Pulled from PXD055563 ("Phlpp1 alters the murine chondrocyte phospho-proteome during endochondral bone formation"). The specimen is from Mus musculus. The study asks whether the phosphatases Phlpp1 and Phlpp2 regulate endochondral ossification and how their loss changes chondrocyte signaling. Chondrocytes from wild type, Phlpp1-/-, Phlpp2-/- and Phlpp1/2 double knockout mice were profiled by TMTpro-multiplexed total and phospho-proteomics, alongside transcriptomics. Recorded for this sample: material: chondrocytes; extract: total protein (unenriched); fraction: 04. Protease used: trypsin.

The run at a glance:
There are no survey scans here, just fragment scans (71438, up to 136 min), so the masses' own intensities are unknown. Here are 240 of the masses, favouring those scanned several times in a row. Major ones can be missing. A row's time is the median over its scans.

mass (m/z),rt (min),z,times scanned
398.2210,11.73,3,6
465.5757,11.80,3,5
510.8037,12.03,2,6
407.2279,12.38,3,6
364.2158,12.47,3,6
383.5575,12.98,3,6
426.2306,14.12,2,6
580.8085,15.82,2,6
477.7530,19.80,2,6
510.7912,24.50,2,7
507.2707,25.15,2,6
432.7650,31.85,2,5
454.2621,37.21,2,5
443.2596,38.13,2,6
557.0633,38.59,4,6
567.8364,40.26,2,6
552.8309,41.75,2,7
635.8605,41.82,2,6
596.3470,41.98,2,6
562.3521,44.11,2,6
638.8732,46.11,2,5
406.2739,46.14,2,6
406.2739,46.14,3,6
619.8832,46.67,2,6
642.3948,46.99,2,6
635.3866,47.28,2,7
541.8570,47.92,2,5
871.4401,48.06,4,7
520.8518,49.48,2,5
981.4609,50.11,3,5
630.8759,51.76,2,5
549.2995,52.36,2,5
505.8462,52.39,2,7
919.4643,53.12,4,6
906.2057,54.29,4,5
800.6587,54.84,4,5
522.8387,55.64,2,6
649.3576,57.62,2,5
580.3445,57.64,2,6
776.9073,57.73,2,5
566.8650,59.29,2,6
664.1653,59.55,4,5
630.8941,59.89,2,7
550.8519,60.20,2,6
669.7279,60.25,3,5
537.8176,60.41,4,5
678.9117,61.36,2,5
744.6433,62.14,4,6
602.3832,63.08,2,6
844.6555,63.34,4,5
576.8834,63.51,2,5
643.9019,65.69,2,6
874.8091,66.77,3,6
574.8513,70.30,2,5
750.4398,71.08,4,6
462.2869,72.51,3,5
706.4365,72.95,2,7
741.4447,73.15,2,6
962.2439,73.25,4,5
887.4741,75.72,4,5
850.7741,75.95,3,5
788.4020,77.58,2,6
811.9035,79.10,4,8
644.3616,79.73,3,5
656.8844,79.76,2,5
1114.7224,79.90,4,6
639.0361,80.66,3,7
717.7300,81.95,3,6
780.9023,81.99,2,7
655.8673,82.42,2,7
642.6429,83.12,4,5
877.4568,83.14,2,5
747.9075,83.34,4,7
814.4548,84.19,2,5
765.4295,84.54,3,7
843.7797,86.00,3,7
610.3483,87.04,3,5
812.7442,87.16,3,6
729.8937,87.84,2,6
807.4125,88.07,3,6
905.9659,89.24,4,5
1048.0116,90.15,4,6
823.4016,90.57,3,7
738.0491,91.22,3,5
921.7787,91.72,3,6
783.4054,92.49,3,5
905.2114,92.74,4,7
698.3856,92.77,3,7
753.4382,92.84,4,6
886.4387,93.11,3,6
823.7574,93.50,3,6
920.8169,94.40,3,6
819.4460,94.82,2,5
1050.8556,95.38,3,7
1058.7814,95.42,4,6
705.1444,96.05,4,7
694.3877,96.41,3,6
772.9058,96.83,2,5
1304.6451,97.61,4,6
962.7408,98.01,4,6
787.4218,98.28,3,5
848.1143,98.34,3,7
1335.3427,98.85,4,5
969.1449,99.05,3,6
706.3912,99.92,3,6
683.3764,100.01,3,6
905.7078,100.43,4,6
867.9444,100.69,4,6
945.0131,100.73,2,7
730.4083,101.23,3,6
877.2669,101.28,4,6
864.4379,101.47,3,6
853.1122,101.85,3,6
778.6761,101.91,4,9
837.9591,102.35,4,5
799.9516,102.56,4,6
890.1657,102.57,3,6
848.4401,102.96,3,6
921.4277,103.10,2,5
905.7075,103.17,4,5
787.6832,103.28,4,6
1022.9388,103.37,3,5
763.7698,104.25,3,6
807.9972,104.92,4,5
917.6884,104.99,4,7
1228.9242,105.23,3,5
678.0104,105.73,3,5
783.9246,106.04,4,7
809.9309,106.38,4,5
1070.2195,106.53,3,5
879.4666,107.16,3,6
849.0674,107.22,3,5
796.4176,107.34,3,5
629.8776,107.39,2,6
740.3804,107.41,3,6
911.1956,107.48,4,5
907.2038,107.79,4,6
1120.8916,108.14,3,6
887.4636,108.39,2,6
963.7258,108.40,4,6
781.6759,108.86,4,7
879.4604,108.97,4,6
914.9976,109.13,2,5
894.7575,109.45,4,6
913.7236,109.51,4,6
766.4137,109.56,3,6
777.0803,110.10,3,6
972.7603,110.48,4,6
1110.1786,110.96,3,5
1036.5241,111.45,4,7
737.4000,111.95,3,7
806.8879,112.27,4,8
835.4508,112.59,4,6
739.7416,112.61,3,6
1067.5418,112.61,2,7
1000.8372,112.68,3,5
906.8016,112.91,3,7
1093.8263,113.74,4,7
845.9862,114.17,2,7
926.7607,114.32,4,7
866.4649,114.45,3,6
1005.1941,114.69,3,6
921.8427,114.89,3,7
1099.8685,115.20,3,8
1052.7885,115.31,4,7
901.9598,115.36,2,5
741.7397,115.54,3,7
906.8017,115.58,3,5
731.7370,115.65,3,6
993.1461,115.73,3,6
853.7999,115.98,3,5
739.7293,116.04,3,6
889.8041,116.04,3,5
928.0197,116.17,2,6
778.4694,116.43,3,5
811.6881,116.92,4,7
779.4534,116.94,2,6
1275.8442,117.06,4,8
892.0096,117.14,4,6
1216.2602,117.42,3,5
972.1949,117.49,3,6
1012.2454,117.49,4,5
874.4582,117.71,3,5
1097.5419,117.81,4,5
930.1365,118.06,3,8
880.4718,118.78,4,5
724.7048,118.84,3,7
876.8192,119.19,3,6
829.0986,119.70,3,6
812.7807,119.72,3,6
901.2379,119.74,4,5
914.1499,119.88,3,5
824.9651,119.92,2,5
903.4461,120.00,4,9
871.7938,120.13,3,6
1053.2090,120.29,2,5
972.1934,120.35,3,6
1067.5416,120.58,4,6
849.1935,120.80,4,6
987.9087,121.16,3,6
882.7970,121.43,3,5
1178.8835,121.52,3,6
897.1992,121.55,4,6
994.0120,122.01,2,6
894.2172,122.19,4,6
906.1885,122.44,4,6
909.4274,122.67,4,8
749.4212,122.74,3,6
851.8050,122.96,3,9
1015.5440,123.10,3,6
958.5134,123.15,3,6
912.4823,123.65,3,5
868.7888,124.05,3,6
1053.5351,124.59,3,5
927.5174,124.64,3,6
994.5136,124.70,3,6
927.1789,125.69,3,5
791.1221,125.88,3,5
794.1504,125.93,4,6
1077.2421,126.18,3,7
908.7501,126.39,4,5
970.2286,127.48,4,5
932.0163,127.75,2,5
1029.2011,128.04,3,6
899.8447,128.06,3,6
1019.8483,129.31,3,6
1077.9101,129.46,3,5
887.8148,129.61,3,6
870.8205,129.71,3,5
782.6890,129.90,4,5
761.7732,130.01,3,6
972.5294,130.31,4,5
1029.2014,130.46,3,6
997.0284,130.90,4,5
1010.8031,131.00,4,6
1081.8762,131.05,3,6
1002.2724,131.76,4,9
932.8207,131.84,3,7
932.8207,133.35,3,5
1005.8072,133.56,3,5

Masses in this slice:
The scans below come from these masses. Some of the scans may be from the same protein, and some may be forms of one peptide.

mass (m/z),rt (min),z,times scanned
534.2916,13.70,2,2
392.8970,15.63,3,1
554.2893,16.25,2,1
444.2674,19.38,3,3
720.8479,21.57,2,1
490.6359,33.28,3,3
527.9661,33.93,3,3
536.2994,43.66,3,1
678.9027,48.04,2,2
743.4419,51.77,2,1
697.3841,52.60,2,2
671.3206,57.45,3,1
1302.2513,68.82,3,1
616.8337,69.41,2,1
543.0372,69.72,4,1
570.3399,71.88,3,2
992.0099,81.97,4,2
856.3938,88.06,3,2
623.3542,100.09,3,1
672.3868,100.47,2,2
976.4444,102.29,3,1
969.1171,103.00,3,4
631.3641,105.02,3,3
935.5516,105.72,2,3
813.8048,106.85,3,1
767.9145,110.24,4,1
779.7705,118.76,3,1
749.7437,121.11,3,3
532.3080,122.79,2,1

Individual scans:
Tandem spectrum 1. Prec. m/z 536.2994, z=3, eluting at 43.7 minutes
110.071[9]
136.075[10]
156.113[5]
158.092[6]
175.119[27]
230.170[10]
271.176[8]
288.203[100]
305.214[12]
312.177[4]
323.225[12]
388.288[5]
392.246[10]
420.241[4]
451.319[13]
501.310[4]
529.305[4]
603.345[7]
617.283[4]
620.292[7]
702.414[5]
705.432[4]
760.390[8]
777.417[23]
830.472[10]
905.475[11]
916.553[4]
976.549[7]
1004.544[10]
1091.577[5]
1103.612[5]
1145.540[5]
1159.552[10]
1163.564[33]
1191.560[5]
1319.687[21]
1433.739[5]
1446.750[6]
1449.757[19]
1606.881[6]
Proposed peptide: [+304.2071]-SRNDQVVTDLR - almost certain
Assigned peaks:
  158.09 y1-NH3
  175.12 y1
  271.18 y2-NH3
  288.20 y2
  305.21 whole tag
  392.25 b1
  603.35 y5
  702.41 y6
  760.39 b4-NH3
  777.42 b4
  830.47 y7
  905.48 b5
  976.55 a6
  1004.54 b6
  1103.61 b7
  1319.69 b9
  1606.88 precursor

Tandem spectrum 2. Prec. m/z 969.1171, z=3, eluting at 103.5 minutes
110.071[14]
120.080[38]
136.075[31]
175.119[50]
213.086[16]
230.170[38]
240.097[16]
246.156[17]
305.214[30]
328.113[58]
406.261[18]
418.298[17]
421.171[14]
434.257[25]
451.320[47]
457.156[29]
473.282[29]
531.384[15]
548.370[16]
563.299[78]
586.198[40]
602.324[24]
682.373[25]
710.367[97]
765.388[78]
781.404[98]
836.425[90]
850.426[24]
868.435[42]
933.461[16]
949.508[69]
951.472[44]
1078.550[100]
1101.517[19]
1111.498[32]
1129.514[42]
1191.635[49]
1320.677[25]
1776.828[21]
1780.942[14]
Proposed peptide: [+304.2071]-EEFASTC[+57.0215]PDDEEIELAYEQVAR - almost certain
Assigned peaks:
  120.08 Imm-F
  136.08 Imm-Y
  175.12 y1
  213.09 internal-PD
  246.16 y2
  305.21 whole tag
  328.11 internal-PDD
  406.26 a1
  421.17 internal-YEQ
  434.26 b1
  457.16 internal-PDDE
  473.28 y4
  563.30 b2
  586.20 internal-PDDEE
  602.32 y5
  682.37 a3
  710.37 b3
  765.39 y6
  781.40 b4
  836.43 y7
  850.43 b5-H2O
  868.44 b5
  949.51 y8
  951.47 b6-H2O
  1078.55 y9
  1101.52 a7
  1111.50 b7-H2O
  1129.51 b7
  1191.64 y10
  1320.68 y11
  1776.83 y15

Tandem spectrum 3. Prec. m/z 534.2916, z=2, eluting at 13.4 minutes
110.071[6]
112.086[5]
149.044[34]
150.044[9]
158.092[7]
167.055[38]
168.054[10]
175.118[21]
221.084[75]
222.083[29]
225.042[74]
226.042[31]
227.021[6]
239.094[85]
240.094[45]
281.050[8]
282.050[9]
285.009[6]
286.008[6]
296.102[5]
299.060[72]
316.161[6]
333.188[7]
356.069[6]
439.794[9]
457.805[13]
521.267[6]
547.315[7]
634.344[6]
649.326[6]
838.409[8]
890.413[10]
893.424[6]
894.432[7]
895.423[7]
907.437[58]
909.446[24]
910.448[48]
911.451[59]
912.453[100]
Proposed peptide: [+304.2071]-NQSTGTR - highly likely
Assigned peaks:
  112.09 Imm-R-NH3
  158.09 y1-NH3
  175.12 y1
  316.16 y3-NH3
  333.19 y3
  521.27 y5
  547.32 b2
  634.34 b3
  649.33 y6

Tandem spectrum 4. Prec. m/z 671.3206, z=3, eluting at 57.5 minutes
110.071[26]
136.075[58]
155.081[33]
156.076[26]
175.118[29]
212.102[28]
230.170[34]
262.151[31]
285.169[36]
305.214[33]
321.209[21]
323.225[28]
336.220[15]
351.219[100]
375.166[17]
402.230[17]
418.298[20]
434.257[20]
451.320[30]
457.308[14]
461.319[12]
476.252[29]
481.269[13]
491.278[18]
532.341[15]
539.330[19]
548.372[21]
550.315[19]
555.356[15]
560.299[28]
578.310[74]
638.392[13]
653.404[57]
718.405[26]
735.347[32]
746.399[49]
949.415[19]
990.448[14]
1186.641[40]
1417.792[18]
Proposed peptide: [+304.2071]-EGSPAPGYPNYQQYH - highly likely
Assigned peaks:
  110.07 Imm-H
  136.08 Imm-Y
  156.08 y1
  305.21 whole tag
  375.17 internal-YPN
  434.26 b1
  491.28 b2
  550.32 a3
  560.30 b3-H2O
  578.31 b3
  718.41 a5
  746.40 b5
  949.42 y7

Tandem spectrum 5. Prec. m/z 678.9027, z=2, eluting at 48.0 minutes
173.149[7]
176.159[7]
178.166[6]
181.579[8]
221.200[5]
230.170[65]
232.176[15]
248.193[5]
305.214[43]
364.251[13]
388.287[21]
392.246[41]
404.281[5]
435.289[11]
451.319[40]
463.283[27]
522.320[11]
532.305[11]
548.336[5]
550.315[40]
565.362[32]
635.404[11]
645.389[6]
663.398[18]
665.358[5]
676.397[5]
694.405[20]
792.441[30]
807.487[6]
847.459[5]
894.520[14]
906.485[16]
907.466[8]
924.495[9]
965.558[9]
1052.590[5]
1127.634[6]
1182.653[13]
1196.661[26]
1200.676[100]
Proposed peptide: [+304.2071]-SASLENK[+304.2071] - almost certain
Assigned peaks:
  305.21 whole tag
  364.25 a1
  392.25 b1
  435.29 a2
  451.32 y1
  463.28 b2
  522.32 a3
  532.31 b3-H2O
  548.34 y2-NH3
  550.32 b3
  565.36 y2
  635.40 a4
  645.39 b4-H2O
  663.40 b4
  676.40 y3-H2O
  694.41 y3
  792.44 b5
  807.49 y4
  894.52 y5
  906.49 b6
  965.56 y6

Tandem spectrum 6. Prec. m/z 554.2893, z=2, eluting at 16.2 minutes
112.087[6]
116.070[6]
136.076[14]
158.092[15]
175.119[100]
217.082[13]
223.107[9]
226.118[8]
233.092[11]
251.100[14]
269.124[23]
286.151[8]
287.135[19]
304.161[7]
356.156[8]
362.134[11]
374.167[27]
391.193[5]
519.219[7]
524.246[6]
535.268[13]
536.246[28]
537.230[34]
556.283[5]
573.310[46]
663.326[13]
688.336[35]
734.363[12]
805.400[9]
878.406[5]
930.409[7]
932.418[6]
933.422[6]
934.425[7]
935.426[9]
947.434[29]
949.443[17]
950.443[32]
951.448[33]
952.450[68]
Proposed peptide: [+304.2071]-DDQAAQR - almost certain
Assigned peaks:
  112.09 Imm-R-NH3
  158.09 y1-NH3
  175.12 y1
  286.15 y2-NH3
  535.27 b2
  556.28 y5-NH3
  573.31 y5
  663.33 b3
  688.34 y6
  734.36 b4
  805.40 b5

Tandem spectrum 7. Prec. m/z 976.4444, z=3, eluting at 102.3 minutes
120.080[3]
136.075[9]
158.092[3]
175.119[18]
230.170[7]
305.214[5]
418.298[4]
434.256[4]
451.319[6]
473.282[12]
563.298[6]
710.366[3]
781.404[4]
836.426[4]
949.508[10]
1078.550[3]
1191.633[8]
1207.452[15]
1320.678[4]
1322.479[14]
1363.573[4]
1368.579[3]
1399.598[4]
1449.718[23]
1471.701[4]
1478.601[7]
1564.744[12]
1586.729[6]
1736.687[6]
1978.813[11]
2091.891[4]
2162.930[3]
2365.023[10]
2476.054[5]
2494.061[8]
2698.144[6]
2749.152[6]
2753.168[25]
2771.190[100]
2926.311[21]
Against scan 2, the neutral mass is about 21.98 Da heavier. Recurring here: scan 2's b4, y1, y4, y7, y8, y9, y10 and y11.
Proposed peptide: [+304.2071]-EEFASTC[+57.0215]PDDEEIELAYEQVAR and a sodium ion in place of a proton (+21.982 Da), position not fixed by the fragments - highly likely
Assigned peaks:
  120.08 Imm-F
  136.08 Imm-Y
  158.09 y1-NH3
  175.12 y1
  305.21 whole tag
  434.26 b1
  473.28 y4
  563.30 b2
  710.37 b3
  781.40 b4
  836.43 y7
  949.51 y8
  1078.55 y9
  1191.63 y10
  1320.68 y11
  1363.57 b9
  1449.72 y12
  1478.60 b10
  1564.74 y13
  1736.69 b12
  1978.81 b14
  2091.89 b15
  2162.93 b16
  2365.02 y20
  2476.05 y21-H2O
  2494.06 y21

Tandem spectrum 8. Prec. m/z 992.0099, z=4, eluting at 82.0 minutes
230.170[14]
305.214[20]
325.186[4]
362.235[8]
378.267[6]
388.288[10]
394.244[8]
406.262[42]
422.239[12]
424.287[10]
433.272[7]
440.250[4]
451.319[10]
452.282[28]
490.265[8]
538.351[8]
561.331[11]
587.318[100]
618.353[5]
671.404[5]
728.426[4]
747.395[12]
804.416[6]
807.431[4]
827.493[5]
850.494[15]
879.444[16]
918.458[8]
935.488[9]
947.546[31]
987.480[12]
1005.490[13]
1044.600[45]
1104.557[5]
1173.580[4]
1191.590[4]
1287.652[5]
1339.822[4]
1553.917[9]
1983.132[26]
Proposed peptide: [+304.2071]-GAQGEGNSVSLDFQNSYMSK[+304.2071]PDPPPSQSK[+304.2071] - almost certain
Assigned peaks:
  305.21 whole tag
  362.24 b1
  433.27 b2
  451.32 y1
  538.35 y2
  561.33 b3
  618.35 b4
  747.40 b5
  804.42 b6
  850.49 y5
  918.46 b7
  947.55 y6
  987.48 b8-H2O
  1005.49 b8
  1044.60 y7
  1104.56 b9
  1173.58 b10-H2O
  1191.59 b10
  1287.65 b11-NH3

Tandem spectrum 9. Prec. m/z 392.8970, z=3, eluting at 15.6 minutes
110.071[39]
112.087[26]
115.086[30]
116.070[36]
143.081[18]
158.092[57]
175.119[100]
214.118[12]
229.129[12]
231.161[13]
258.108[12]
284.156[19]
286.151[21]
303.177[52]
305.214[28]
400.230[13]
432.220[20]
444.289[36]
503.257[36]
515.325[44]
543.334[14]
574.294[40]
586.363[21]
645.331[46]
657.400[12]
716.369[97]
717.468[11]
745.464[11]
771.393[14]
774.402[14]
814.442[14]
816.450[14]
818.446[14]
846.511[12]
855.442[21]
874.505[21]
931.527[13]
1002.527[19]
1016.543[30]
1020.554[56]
Proposed peptide: [+304.2071]-RAAAAEGAR - almost certain
Assigned peaks:
  112.09 Imm-R-NH3
  115.09 internal-AA-CO
  143.08 internal-AA
  158.09 y1-NH3
  175.12 y1
  214.12 internal-AAA
  229.13 y2-NH3
  231.16 b1^2
  258.11 internal-AEG
  286.15 y3-NH3
  303.18 y3
  305.21 whole tag
  432.22 y4
  503.26 y5
  515.33 b2-NH3
  574.29 y6
  586.36 b3-NH3
  645.33 y7
  657.40 b4-NH3
  716.37 y8
  717.47 a5
  745.46 b5
  846.51 a6
  874.51 b6
  931.53 b7

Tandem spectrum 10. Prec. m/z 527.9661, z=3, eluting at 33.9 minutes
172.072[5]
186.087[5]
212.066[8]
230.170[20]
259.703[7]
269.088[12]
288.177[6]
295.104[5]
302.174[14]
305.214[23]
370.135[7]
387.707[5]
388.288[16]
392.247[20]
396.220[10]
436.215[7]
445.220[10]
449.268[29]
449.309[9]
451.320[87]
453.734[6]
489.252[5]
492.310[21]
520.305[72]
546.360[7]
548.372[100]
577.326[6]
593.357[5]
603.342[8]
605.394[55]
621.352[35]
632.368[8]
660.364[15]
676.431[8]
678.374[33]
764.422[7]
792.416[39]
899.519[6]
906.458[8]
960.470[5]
Proposed peptide: [+304.2071]-SGATGNNAGPK[+304.2071] - almost certain
Assigned peaks:
  172.07 internal-GN
  186.09 internal-NA
  305.21 whole tag
  392.25 b1
  449.27 b2
  451.32 y1
  492.31 a3
  520.31 b3
  548.37 y2
  593.36 a4
  603.34 b4-H2O
  605.39 y3
  621.35 b4
  660.36 b5-H2O
  676.43 y4
  678.37 b5
  764.42 a6
  792.42 b6
  906.46 b7
  960.47 b8-NH3

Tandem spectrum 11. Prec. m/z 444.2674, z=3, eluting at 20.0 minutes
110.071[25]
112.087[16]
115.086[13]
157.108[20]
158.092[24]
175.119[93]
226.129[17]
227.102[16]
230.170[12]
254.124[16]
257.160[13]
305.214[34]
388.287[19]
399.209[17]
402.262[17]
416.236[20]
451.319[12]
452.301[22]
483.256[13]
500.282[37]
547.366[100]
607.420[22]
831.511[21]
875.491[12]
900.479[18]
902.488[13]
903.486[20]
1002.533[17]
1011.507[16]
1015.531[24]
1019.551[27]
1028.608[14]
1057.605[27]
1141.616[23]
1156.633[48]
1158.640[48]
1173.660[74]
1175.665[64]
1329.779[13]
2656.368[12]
Proposed peptide: RNQK[+304.2071]PEVR - almost certain
Assigned peaks:
  112.09 Imm-R-NH3
  157.11 y1-H2O
  158.09 y1-NH3
  175.12 y1
  254.12 b2-NH3
  257.16 y2-NH3
  305.21 whole tag
  399.21 b3
  483.26 y4-NH3
  500.28 y4
  831.51 b4
  1057.61 b6

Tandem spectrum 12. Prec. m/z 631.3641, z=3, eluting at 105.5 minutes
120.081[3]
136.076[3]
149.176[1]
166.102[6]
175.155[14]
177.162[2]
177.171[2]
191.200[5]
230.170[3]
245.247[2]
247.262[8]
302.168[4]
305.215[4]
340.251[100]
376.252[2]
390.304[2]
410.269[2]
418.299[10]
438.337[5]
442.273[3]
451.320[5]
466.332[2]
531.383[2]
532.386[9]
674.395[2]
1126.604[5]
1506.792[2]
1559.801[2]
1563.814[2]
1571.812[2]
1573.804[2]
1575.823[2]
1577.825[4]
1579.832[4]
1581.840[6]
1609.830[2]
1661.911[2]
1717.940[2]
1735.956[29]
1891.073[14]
Proposed peptide: [+304.2071]-AITGASLADIMAK[+304.2071] + a sodium ion in place of a proton (+21.982 Da) (site open) - about even
Assigned peaks:
  305.22 whole tag
  376.25 b1
  451.32 y1
  1126.60 b9

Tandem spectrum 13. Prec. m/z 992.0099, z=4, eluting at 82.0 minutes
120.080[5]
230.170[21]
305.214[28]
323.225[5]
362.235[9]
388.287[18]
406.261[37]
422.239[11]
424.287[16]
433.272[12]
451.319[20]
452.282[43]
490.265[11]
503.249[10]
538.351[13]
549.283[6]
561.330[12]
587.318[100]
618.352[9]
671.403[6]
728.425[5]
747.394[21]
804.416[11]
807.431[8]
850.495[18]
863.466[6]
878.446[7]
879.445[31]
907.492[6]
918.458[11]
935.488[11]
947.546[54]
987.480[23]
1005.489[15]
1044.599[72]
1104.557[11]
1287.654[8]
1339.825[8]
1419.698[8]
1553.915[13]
Same precursor as scan 8 and at about the same time. The peaks in common include scan 8's b7, b8, b9, y1, y2, y5, y6 and y7.
Proposed peptide: [+304.2071]-GAQGEGNSVSLDFQNSYMSK[+304.2071]PDPPPSQSK[+304.2071] - almost certain
Assigned peaks:
  120.08 Imm-F
  305.21 whole tag
  362.24 b1
  433.27 b2
  451.32 y1
  538.35 y2
  561.33 b3
  618.35 b4
  747.39 b5
  804.42 b6
  850.50 y5
  918.46 b7
  947.55 y6
  987.48 b8-H2O
  1005.49 b8
  1044.60 y7
  1104.56 b9
  1287.65 b11-NH3
  1419.70 b12

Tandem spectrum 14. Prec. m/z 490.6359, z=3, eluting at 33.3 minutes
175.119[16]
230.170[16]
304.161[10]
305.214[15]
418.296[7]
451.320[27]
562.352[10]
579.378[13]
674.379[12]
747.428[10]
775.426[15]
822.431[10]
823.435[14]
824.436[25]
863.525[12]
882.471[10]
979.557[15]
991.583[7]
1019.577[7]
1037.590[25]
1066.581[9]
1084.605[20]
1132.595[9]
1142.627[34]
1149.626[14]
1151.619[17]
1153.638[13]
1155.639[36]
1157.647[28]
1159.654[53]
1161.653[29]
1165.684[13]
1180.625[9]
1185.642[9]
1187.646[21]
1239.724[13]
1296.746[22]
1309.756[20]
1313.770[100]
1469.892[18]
Proposed peptide: [+304.2071]-RTETVQK[+304.2071] - highly likely
Assigned peaks:
  305.21 whole tag
  451.32 y1
  562.35 y2-NH3
  579.38 y2
  674.38 b3-NH3
  775.43 b4-NH3
  991.58 y6-H2O
  1019.58 b6
  1469.89 precursor

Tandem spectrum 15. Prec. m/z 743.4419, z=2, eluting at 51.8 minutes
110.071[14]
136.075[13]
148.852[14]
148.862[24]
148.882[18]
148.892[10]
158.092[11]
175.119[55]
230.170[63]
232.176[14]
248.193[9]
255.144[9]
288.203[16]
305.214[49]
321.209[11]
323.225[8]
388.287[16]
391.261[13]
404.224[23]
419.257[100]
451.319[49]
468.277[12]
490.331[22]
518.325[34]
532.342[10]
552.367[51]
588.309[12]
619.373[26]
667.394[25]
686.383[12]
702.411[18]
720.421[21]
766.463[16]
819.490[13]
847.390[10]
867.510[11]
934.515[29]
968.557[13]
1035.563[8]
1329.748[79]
Proposed peptide: [+304.2071]-NVTTVDTK[+304.2071] - almost certain
Assigned peaks:
  305.21 whole tag
  391.26 a1
  419.26 b1
  451.32 y1
  490.33 a2
  518.33 b2
  552.37 y2
  619.37 b3
  667.39 y3
  702.41 b4-H2O
  720.42 b4
  766.46 y4
  819.49 b5
  867.51 y5
  934.52 b6
  968.56 y6
  1035.56 b7

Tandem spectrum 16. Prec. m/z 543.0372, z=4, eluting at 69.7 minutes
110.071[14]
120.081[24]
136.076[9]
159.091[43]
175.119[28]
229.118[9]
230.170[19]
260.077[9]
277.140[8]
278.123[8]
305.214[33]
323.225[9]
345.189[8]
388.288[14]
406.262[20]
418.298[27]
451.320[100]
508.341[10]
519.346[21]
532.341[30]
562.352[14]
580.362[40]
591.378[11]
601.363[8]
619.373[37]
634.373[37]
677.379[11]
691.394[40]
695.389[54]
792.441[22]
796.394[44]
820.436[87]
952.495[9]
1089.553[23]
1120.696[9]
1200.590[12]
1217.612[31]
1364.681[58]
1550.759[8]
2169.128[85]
Proposed peptide: [+304.2071]-LNSWFQHRPPGASPDR - almost certain
Assigned peaks:
  110.07 Imm-H
  120.08 Imm-F
  159.09 Imm-W
  175.12 y1
  305.21 whole tag
  418.30 b1
  532.34 b2
  591.38 a3
  601.36 b3-H2O
  619.37 b3
  796.39 y8
  952.50 y9
  1089.55 y10
  1217.61 y11
  1364.68 y12
  1550.76 y13
  2169.13 precursor

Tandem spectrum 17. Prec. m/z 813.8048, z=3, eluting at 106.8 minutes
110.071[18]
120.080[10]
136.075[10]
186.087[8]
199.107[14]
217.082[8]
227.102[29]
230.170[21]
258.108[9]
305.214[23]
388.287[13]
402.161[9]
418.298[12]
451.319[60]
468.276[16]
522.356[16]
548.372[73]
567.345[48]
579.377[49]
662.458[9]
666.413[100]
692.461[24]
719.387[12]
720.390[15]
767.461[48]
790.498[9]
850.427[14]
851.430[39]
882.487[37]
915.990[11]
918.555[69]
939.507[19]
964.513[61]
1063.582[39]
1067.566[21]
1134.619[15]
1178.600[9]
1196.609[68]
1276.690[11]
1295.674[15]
Proposed peptide: [+304.2071]-YVVTDGQEVLLPEIGAK[+304.2071] - almost certain
Assigned peaks:
  136.08 Imm-Y
  186.09 internal-GQ
  199.11 internal-PE-CO
  217.08 internal-TD
  227.10 internal-PE
  258.11 internal-QE
  305.21 whole tag
  402.16 internal-TDGQ
  451.32 y1
  468.28 b1
  522.36 y2
  567.35 b2
  579.38 y3
  666.41 b3
  692.46 y4
  767.46 b4
  882.49 b5
  918.56 y6
  939.51 b6
  1067.57 b7
  1178.60 b8-H2O
  1196.61 b8
  1295.67 b9

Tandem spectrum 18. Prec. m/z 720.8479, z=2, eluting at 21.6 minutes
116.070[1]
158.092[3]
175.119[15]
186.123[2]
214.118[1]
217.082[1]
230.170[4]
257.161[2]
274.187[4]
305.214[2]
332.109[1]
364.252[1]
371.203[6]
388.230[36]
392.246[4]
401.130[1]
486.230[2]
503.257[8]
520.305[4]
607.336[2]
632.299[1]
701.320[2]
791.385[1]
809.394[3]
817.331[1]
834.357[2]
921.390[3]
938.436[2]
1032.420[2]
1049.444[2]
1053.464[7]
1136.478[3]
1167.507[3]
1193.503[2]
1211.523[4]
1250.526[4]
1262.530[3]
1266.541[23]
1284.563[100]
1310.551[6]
Proposed peptide: [+304.2071]-SQSDSEDNVR - almost certain
Assigned peaks:
  158.09 y1-NH3
  175.12 y1
  186.12 internal-NV-CO
  214.12 internal-NV
  217.08 internal-SE
  257.16 y2-NH3
  274.19 y2
  305.21 whole tag
  332.11 internal-DSE
  364.25 a1
  371.20 y3-NH3
  388.23 y3
  392.25 b1
  486.23 y4-NH3
  503.26 y4
  520.31 b2
  607.34 b3
  632.30 y5
  701.32 y6-H2O
  791.39 b5-H2O
  809.39 b5
  817.33 y7-NH3
  834.36 y7
  921.39 y8
  938.44 b6
  1032.42 y9-NH3
  1049.44 y9
  1053.46 b7
  1167.51 b8

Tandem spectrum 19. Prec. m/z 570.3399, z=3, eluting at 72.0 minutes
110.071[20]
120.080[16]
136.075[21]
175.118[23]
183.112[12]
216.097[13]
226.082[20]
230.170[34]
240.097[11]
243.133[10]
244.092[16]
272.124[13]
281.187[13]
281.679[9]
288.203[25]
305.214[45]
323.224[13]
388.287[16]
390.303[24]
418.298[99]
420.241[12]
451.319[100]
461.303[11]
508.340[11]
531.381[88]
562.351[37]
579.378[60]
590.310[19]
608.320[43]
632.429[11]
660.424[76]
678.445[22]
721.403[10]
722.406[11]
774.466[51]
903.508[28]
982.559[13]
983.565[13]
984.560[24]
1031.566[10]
Proposed peptide: [+304.2071]-LLENEQVQK[+304.2071] - almost certain
Assigned peaks:
  216.10 internal-EN-CO
  226.08 internal-EN-H2O
  243.13 internal-LE
  244.09 internal-EN
  281.68 y2-NH3^2
  305.21 whole tag
  390.30 a1
  418.30 b1
  451.32 y1
  531.38 b2
  562.35 y2-NH3
  579.38 y2
  632.43 a3
  660.42 b3
  678.45 y3
  774.47 b4
  903.51 b5
  1031.57 b6

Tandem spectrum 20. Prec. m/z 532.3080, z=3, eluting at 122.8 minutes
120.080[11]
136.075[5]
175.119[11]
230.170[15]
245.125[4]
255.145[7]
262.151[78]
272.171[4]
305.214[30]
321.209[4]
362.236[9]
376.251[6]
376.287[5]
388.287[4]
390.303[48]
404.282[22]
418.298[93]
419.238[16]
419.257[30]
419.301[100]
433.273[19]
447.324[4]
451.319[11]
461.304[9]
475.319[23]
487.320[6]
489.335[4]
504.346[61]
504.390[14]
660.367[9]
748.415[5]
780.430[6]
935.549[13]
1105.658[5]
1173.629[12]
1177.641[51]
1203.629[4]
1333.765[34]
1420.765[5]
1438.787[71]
Proposed peptide: [+304.2071]-LGPLLDVLADSR plus a sodium ion in place of a proton (+21.982 Da), site not determined - about even
Assigned peaks:
  175.12 y1
  245.13 y2-NH3
  262.15 y2
  305.21 whole tag
  390.30 a1
  418.30 b1
  447.32 a2
  475.32 b2
  660.37 y6
  935.55 b6
  1333.77 b10

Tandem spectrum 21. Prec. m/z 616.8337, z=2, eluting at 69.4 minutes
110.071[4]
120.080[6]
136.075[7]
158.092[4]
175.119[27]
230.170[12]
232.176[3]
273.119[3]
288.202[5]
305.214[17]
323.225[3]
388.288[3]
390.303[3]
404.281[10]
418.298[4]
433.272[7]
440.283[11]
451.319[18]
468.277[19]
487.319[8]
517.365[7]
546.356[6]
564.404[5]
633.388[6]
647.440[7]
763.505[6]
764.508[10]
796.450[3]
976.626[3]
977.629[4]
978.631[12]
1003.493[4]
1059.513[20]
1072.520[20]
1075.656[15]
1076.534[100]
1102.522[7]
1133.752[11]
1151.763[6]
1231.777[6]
Proposed peptide: [+304.2071]-QLSYFDR - almost certain
Assigned peaks:
  120.08 Imm-F
  136.08 Imm-Y
  158.09 y1-NH3
  175.12 y1
  273.12 y2-NH3
  305.21 whole tag
  433.27 b1
  546.36 b2
  633.39 b3
  796.45 b4

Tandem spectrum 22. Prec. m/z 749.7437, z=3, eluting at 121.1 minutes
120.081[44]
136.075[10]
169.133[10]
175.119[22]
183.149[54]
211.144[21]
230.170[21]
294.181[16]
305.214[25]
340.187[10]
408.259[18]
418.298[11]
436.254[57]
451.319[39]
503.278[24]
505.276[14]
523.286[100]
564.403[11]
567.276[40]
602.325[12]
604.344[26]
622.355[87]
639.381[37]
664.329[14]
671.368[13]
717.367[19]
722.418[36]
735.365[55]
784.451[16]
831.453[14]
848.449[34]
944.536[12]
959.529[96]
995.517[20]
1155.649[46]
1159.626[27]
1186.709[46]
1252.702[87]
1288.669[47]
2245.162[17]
Proposed peptide: [+304.2071]-M[+15.9949]DPALFPPVPLFSGVPSR - almost certain
Assigned peaks:
  120.08 Imm-F
  175.12 y1
  183.15 internal-PL-CO
  211.14 internal-PL
  294.18 internal-PPV
  305.21 whole tag
  503.28 b2-CH4SO
  567.28 b2
  602.33 y6
  664.33 b3
  671.37 b4-CH4SO
  735.37 b4
  784.45 b5-CH4SO
  848.45 b5
  959.53 y9
  995.52 b6
  1155.65 y11
  1252.70 y12

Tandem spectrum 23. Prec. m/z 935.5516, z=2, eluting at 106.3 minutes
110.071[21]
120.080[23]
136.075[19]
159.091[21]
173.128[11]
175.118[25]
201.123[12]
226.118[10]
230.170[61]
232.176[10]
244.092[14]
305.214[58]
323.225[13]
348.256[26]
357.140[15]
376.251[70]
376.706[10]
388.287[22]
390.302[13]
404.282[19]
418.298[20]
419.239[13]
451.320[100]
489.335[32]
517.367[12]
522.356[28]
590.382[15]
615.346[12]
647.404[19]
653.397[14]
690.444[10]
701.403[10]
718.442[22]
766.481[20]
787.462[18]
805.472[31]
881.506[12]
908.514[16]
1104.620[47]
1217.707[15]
Proposed peptide: [+304.2071]-AITGASLADIMAK[+304.2071] - almost certain
Assigned peaks:
  173.13 internal-SL-CO
  201.12 internal-SL
  305.21 whole tag
  348.26 a1
  376.25 b1
  451.32 y1
  489.34 b2
  522.36 y2
  590.38 b3
  647.40 b4
  653.40 y3
  690.44 a5
  718.44 b5
  766.48 y4
  787.46 b6-H2O
  805.47 b6
  881.51 y5
  1104.62 b9
  1217.71 b10

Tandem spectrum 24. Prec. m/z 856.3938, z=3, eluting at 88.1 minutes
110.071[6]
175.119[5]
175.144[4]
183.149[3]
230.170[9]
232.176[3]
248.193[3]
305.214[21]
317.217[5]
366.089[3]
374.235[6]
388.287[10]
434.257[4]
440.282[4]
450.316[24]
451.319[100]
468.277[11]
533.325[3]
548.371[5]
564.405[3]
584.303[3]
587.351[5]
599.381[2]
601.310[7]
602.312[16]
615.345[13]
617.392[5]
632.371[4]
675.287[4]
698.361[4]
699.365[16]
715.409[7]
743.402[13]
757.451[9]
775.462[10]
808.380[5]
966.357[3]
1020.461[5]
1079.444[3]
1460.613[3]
Proposed peptide: [+304.2071]-EVC[+57.0215]DPDIGGQILMC[+57.0215]PQC[+57.0215]DR - highly likely
Assigned peaks:
  175.12 y1
  305.21 whole tag
  434.26 b1
  533.33 b2
  675.29 y5
  808.38 b4
  966.36 y7
  1020.46 b6
  1079.44 y8

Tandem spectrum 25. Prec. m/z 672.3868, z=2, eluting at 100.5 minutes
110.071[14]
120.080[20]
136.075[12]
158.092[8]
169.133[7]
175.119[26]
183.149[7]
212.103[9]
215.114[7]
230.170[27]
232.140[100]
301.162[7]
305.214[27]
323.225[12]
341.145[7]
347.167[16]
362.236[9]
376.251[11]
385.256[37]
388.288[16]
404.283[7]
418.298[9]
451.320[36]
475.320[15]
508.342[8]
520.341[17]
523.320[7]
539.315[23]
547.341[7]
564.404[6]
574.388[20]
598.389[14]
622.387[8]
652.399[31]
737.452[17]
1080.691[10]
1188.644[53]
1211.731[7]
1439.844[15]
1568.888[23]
Proposed peptide: [+304.2071]-GLVYIFN[+0.9840]GR - almost certain
Assigned peaks:
  120.08 Imm-F
  136.08 Imm-Y
  158.09 y1-NH3
  175.12 y1
  215.11 y2-NH3
  232.14 y2
  305.21 whole tag
  347.17 y3
  362.24 b1
  475.32 b2
  574.39 b3
  737.45 b4

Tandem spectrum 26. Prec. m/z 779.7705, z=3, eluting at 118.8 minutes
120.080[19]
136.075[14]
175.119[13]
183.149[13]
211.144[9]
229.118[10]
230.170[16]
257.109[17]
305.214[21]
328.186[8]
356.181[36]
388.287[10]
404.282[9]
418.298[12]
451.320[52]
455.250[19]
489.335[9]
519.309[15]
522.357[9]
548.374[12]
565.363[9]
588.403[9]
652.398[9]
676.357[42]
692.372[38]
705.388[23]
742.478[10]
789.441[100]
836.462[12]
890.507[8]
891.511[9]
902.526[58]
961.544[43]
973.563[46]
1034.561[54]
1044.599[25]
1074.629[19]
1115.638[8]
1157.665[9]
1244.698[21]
Proposed peptide: [+304.2071]-DAGAGLLAAAM[+15.9949]IAVVPGYISR with an M+1 precursor - almost certain
Assigned peaks:
  136.08 Imm-Y
  175.12 y1
  305.21 whole tag
  676.36 b5
  692.37 y6
  789.44 b6
  890.51 y8
  891.51 y8 iso1
  902.53 b7
  961.54 y9
  973.56 b8
  1044.60 b9
  1074.63 y10
  1115.64 b10
  1157.67 y11-CH4SO

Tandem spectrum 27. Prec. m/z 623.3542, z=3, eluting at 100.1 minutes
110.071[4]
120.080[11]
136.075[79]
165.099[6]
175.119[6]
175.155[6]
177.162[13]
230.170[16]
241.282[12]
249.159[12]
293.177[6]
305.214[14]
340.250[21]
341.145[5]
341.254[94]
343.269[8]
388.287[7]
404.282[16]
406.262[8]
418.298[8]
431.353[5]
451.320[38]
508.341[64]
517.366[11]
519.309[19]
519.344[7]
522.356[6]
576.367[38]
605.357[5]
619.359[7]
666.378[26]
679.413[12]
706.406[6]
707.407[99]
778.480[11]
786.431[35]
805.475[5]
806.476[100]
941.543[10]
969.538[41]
Proposed peptide: [+304.2071]-TLGMVYIYDGK[+304.2071] - almost certain
Assigned peaks:
  136.08 Imm-Y
  305.21 whole tag
  406.26 b1
  451.32 y1
  508.34 y2
  519.34 b2
  576.37 b3
  605.36 y3-H2O
  679.41 a4
  707.41 b4
  778.48 a5
  786.43 y4
  806.48 b5
  941.54 a6
  969.54 b6

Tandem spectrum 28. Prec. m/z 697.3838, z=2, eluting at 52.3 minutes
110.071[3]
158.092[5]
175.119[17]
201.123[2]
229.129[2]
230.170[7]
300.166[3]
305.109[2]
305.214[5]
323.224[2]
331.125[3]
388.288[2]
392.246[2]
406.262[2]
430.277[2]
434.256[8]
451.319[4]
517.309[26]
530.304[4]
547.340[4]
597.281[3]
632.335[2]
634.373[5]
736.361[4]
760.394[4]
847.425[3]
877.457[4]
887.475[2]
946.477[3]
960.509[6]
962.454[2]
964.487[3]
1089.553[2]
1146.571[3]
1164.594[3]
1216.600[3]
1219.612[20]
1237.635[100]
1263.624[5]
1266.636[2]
Proposed peptide: [+304.2071]-EISQDSLAAR - almost certain
Assigned peaks:
  158.09 y1-NH3
  175.12 y1
  229.13 y2-NH3
  300.17 y3-NH3
  305.21 whole tag
  331.13 internal-SQD
  406.26 a1
  430.28 y4
  434.26 b1
  517.31 y5
  547.34 b2
  632.34 y6
  634.37 b3
  760.39 y7
  847.43 y8
  877.46 b5
  946.48 b6-H2O
  960.51 y9
  964.49 b6

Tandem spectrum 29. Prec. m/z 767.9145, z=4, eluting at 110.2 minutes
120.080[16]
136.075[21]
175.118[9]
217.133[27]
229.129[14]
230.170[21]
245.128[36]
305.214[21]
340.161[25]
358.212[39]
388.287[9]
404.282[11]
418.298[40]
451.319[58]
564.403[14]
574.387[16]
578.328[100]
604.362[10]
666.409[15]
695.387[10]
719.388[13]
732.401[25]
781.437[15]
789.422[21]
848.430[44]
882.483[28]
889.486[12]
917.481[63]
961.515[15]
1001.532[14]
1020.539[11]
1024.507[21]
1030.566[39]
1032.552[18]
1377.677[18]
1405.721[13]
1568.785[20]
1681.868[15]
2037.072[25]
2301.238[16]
Proposed peptide: [+304.2071]-LC[+57.0215]PGGQLPFLLYGTEVHTDTNK[+304.2071] - almost certain
Assigned peaks:
  120.08 Imm-F
  136.08 Imm-Y
  217.13 internal-PF-CO
  245.13 internal-PF
  305.21 whole tag
  340.16 internal-PGGQ
  358.21 internal-LPF
  418.30 b1
  451.32 y1
  578.33 b2
  666.41 y3
  732.40 b4
  781.44 y4
  789.42 b5
  882.48 y5
  889.49 a6
  917.48 b6
  1001.53 y6-H2O
  1030.57 b7
  1405.72 y10
  1568.79 y11
  1681.87 y12

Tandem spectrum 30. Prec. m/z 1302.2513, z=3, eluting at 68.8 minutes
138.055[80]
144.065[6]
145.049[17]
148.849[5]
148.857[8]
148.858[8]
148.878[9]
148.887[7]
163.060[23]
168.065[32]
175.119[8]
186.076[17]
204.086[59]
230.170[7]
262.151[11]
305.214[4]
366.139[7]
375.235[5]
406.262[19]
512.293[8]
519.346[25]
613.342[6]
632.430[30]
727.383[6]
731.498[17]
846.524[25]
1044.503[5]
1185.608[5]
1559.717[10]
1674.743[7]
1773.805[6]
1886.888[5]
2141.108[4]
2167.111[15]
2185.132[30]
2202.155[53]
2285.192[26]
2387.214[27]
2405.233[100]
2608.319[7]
Proposed peptide: [+304.2071]-TILVDNNTWNNTHISR with an N-glycan of composition HexNAc2Hex8 (+1702.581 Da); the site is not settled - highly likely
Assigned peaks:
  138.06 oxonium HexNAc fragment
  144.07 oxonium HexNAc fragment
  168.07 oxonium HexNAc-2H2O
  175.12 y1
  186.08 oxonium HexNAc-H2O
  204.09 oxonium HexNAc
  262.15 y2
  305.21 whole tag
  366.14 oxonium HexHexNAc
  375.24 y3
  406.26 b1
  512.29 y4
  519.35 b2
  613.34 y5
  632.43 b3
  727.38 y6
  731.50 b4
  846.52 b5
  2202.16 Y0
  2405.23 Y1
  2608.32 Y2

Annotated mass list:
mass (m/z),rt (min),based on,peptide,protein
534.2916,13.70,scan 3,[+304.2071]-NQSTGTR,Homer3
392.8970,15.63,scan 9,[+304.2071]-RAAAAEGAR,Mogs
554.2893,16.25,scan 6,[+304.2071]-DDQAAQR,Dhrs13
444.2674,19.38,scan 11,RNQK[+304.2071]PEVR,Rpl24
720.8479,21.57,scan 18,[+304.2071]-SQSDSEDNVR,Gcc2
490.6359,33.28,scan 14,[+304.2071]-RTETVQK[+304.2071],Clic1
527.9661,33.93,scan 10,[+304.2071]-SGATGNNAGPK[+304.2071],Ndrg1
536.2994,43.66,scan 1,[+304.2071]-SRNDQVVTDLR,Asl
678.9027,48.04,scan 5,[+304.2071]-SASLENK[+304.2071],Tjp1
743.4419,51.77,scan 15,[+304.2071]-NVTTVDTK[+304.2071],Clic1
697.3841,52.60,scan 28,[+304.2071]-EISQDSLAAR,Tjp1
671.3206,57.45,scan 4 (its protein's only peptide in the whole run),[+304.2071]-EGSPAPGYPNYQQYH,Timm17b (rests on one peptide)
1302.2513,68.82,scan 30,"[+304.2071]-TILVDNNTWNNTHISR plus an N-glycan of composition HexNAc2Hex8 (+1702.581 Da), site not determined",Stt3a
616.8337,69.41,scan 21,[+304.2071]-QLSYFDR,Tjp1
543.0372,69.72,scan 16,[+304.2071]-LNSWFQHRPPGASPDR,Mogs
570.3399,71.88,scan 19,[+304.2071]-LLENEQVQK[+304.2071],Gcc2
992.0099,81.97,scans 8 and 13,[+304.2071]-GAQGEGNSVSLDFQNSYMSK[+304.2071]PDPPPSQSK[+304.2071],Tjp1
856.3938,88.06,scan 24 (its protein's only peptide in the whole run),[+304.2071]-EVC[+57.0215]DPDIGGQILMC[+57.0215]PQC[+57.0215]DR,Ano6 (rests on one peptide)
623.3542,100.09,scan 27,[+304.2071]-TLGMVYIYDGK[+304.2071],Itgav
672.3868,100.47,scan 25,[+304.2071]-GLVYIFN[+0.9840]GR,Itgav
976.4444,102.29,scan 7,"[+304.2071]-EEFASTC[+57.0215]PDDEEIELAYEQVAR and a sodium ion in place of a proton (+21.982 Da), position not fixed by the fragments",Clic1
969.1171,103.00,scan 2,[+304.2071]-EEFASTC[+57.0215]PDDEEIELAYEQVAR,Clic1
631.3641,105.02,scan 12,[+304.2071]-AITGASLADIMAK[+304.2071] + a sodium ion in place of a proton (+21.982 Da) (site open) (only a guess),"Rpl24, if the peptide is right"
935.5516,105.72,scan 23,[+304.2071]-AITGASLADIMAK[+304.2071],Rpl24
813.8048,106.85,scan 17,[+304.2071]-YVVTDGQEVLLPEIGAK[+304.2071],Mogs
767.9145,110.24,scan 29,[+304.2071]-LC[+57.0215]PGGQLPFLLYGTEVHTDTNK[+304.2071],Clic1
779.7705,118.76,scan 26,[+304.2071]-DAGAGLLAAAM[+15.9949]IAVVPGYISR with an M+1 precursor,Stt3a
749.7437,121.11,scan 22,[+304.2071]-M[+15.9949]DPALFPPVPLFSGVPSR,Mogs
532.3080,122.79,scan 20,"[+304.2071]-LGPLLDVLADSR and a sodium ion in place of a proton (+21.982 Da), position not fixed by the fragments (only a guess)","Mogs, if the peptide is right"

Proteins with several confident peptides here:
- Scans 2, 7, 14, 15 and 29: 4 peptides of Chloride intracellular channel protein 1 (Clic1, Q9Z1Q5). These scans cover residues 42-49, 51-79 and 217-238 of its 241 residues.
- Scans 5, 8, 13, 21 and 28: 4 peptides of Tight junction protein 1 (Tjp1, P39447). These scans cover residues 210-219, 1275-1281, 1357-1363 and 1451-1479 of its 1745 residues.
- Scans 9, 16, 17 and 22: 4 peptides of Mannosyl-oligosaccharide glucosidase (Mogs, Q80UM7). These scans cover residues 9-17, 207-223, 280-295 and 421-438 of its 834 residues. Scan 20 may belong here too.
- Scans 11 and 23: 2 peptides of Large ribosomal subunit protein eL24 (Rpl24, Q8BP67). These scans cover residues 81-101 of its 157 residues. Scan 12 may belong here too.
- Scans 18 and 19: 2 peptides of GRIP and coiled-coil domain-containing protein 2 (Gcc2, Q8CHG3). These scans cover residues 171-180 and 735-743 of its 1680 residues.
- Scans 25 and 27: 2 peptides of Integrin alpha-V (Itgav, P43406). These scans cover residues 279-289 and 401-409 of its 1044 residues.
- Scans 26 and 30: 2 peptides of Dolichyl-diphosphooligosaccharide--protein glycosyltransferase subunit STT3A (Stt3a, P46978). These scans cover residues 140-160 and 539-554 of its 705 residues.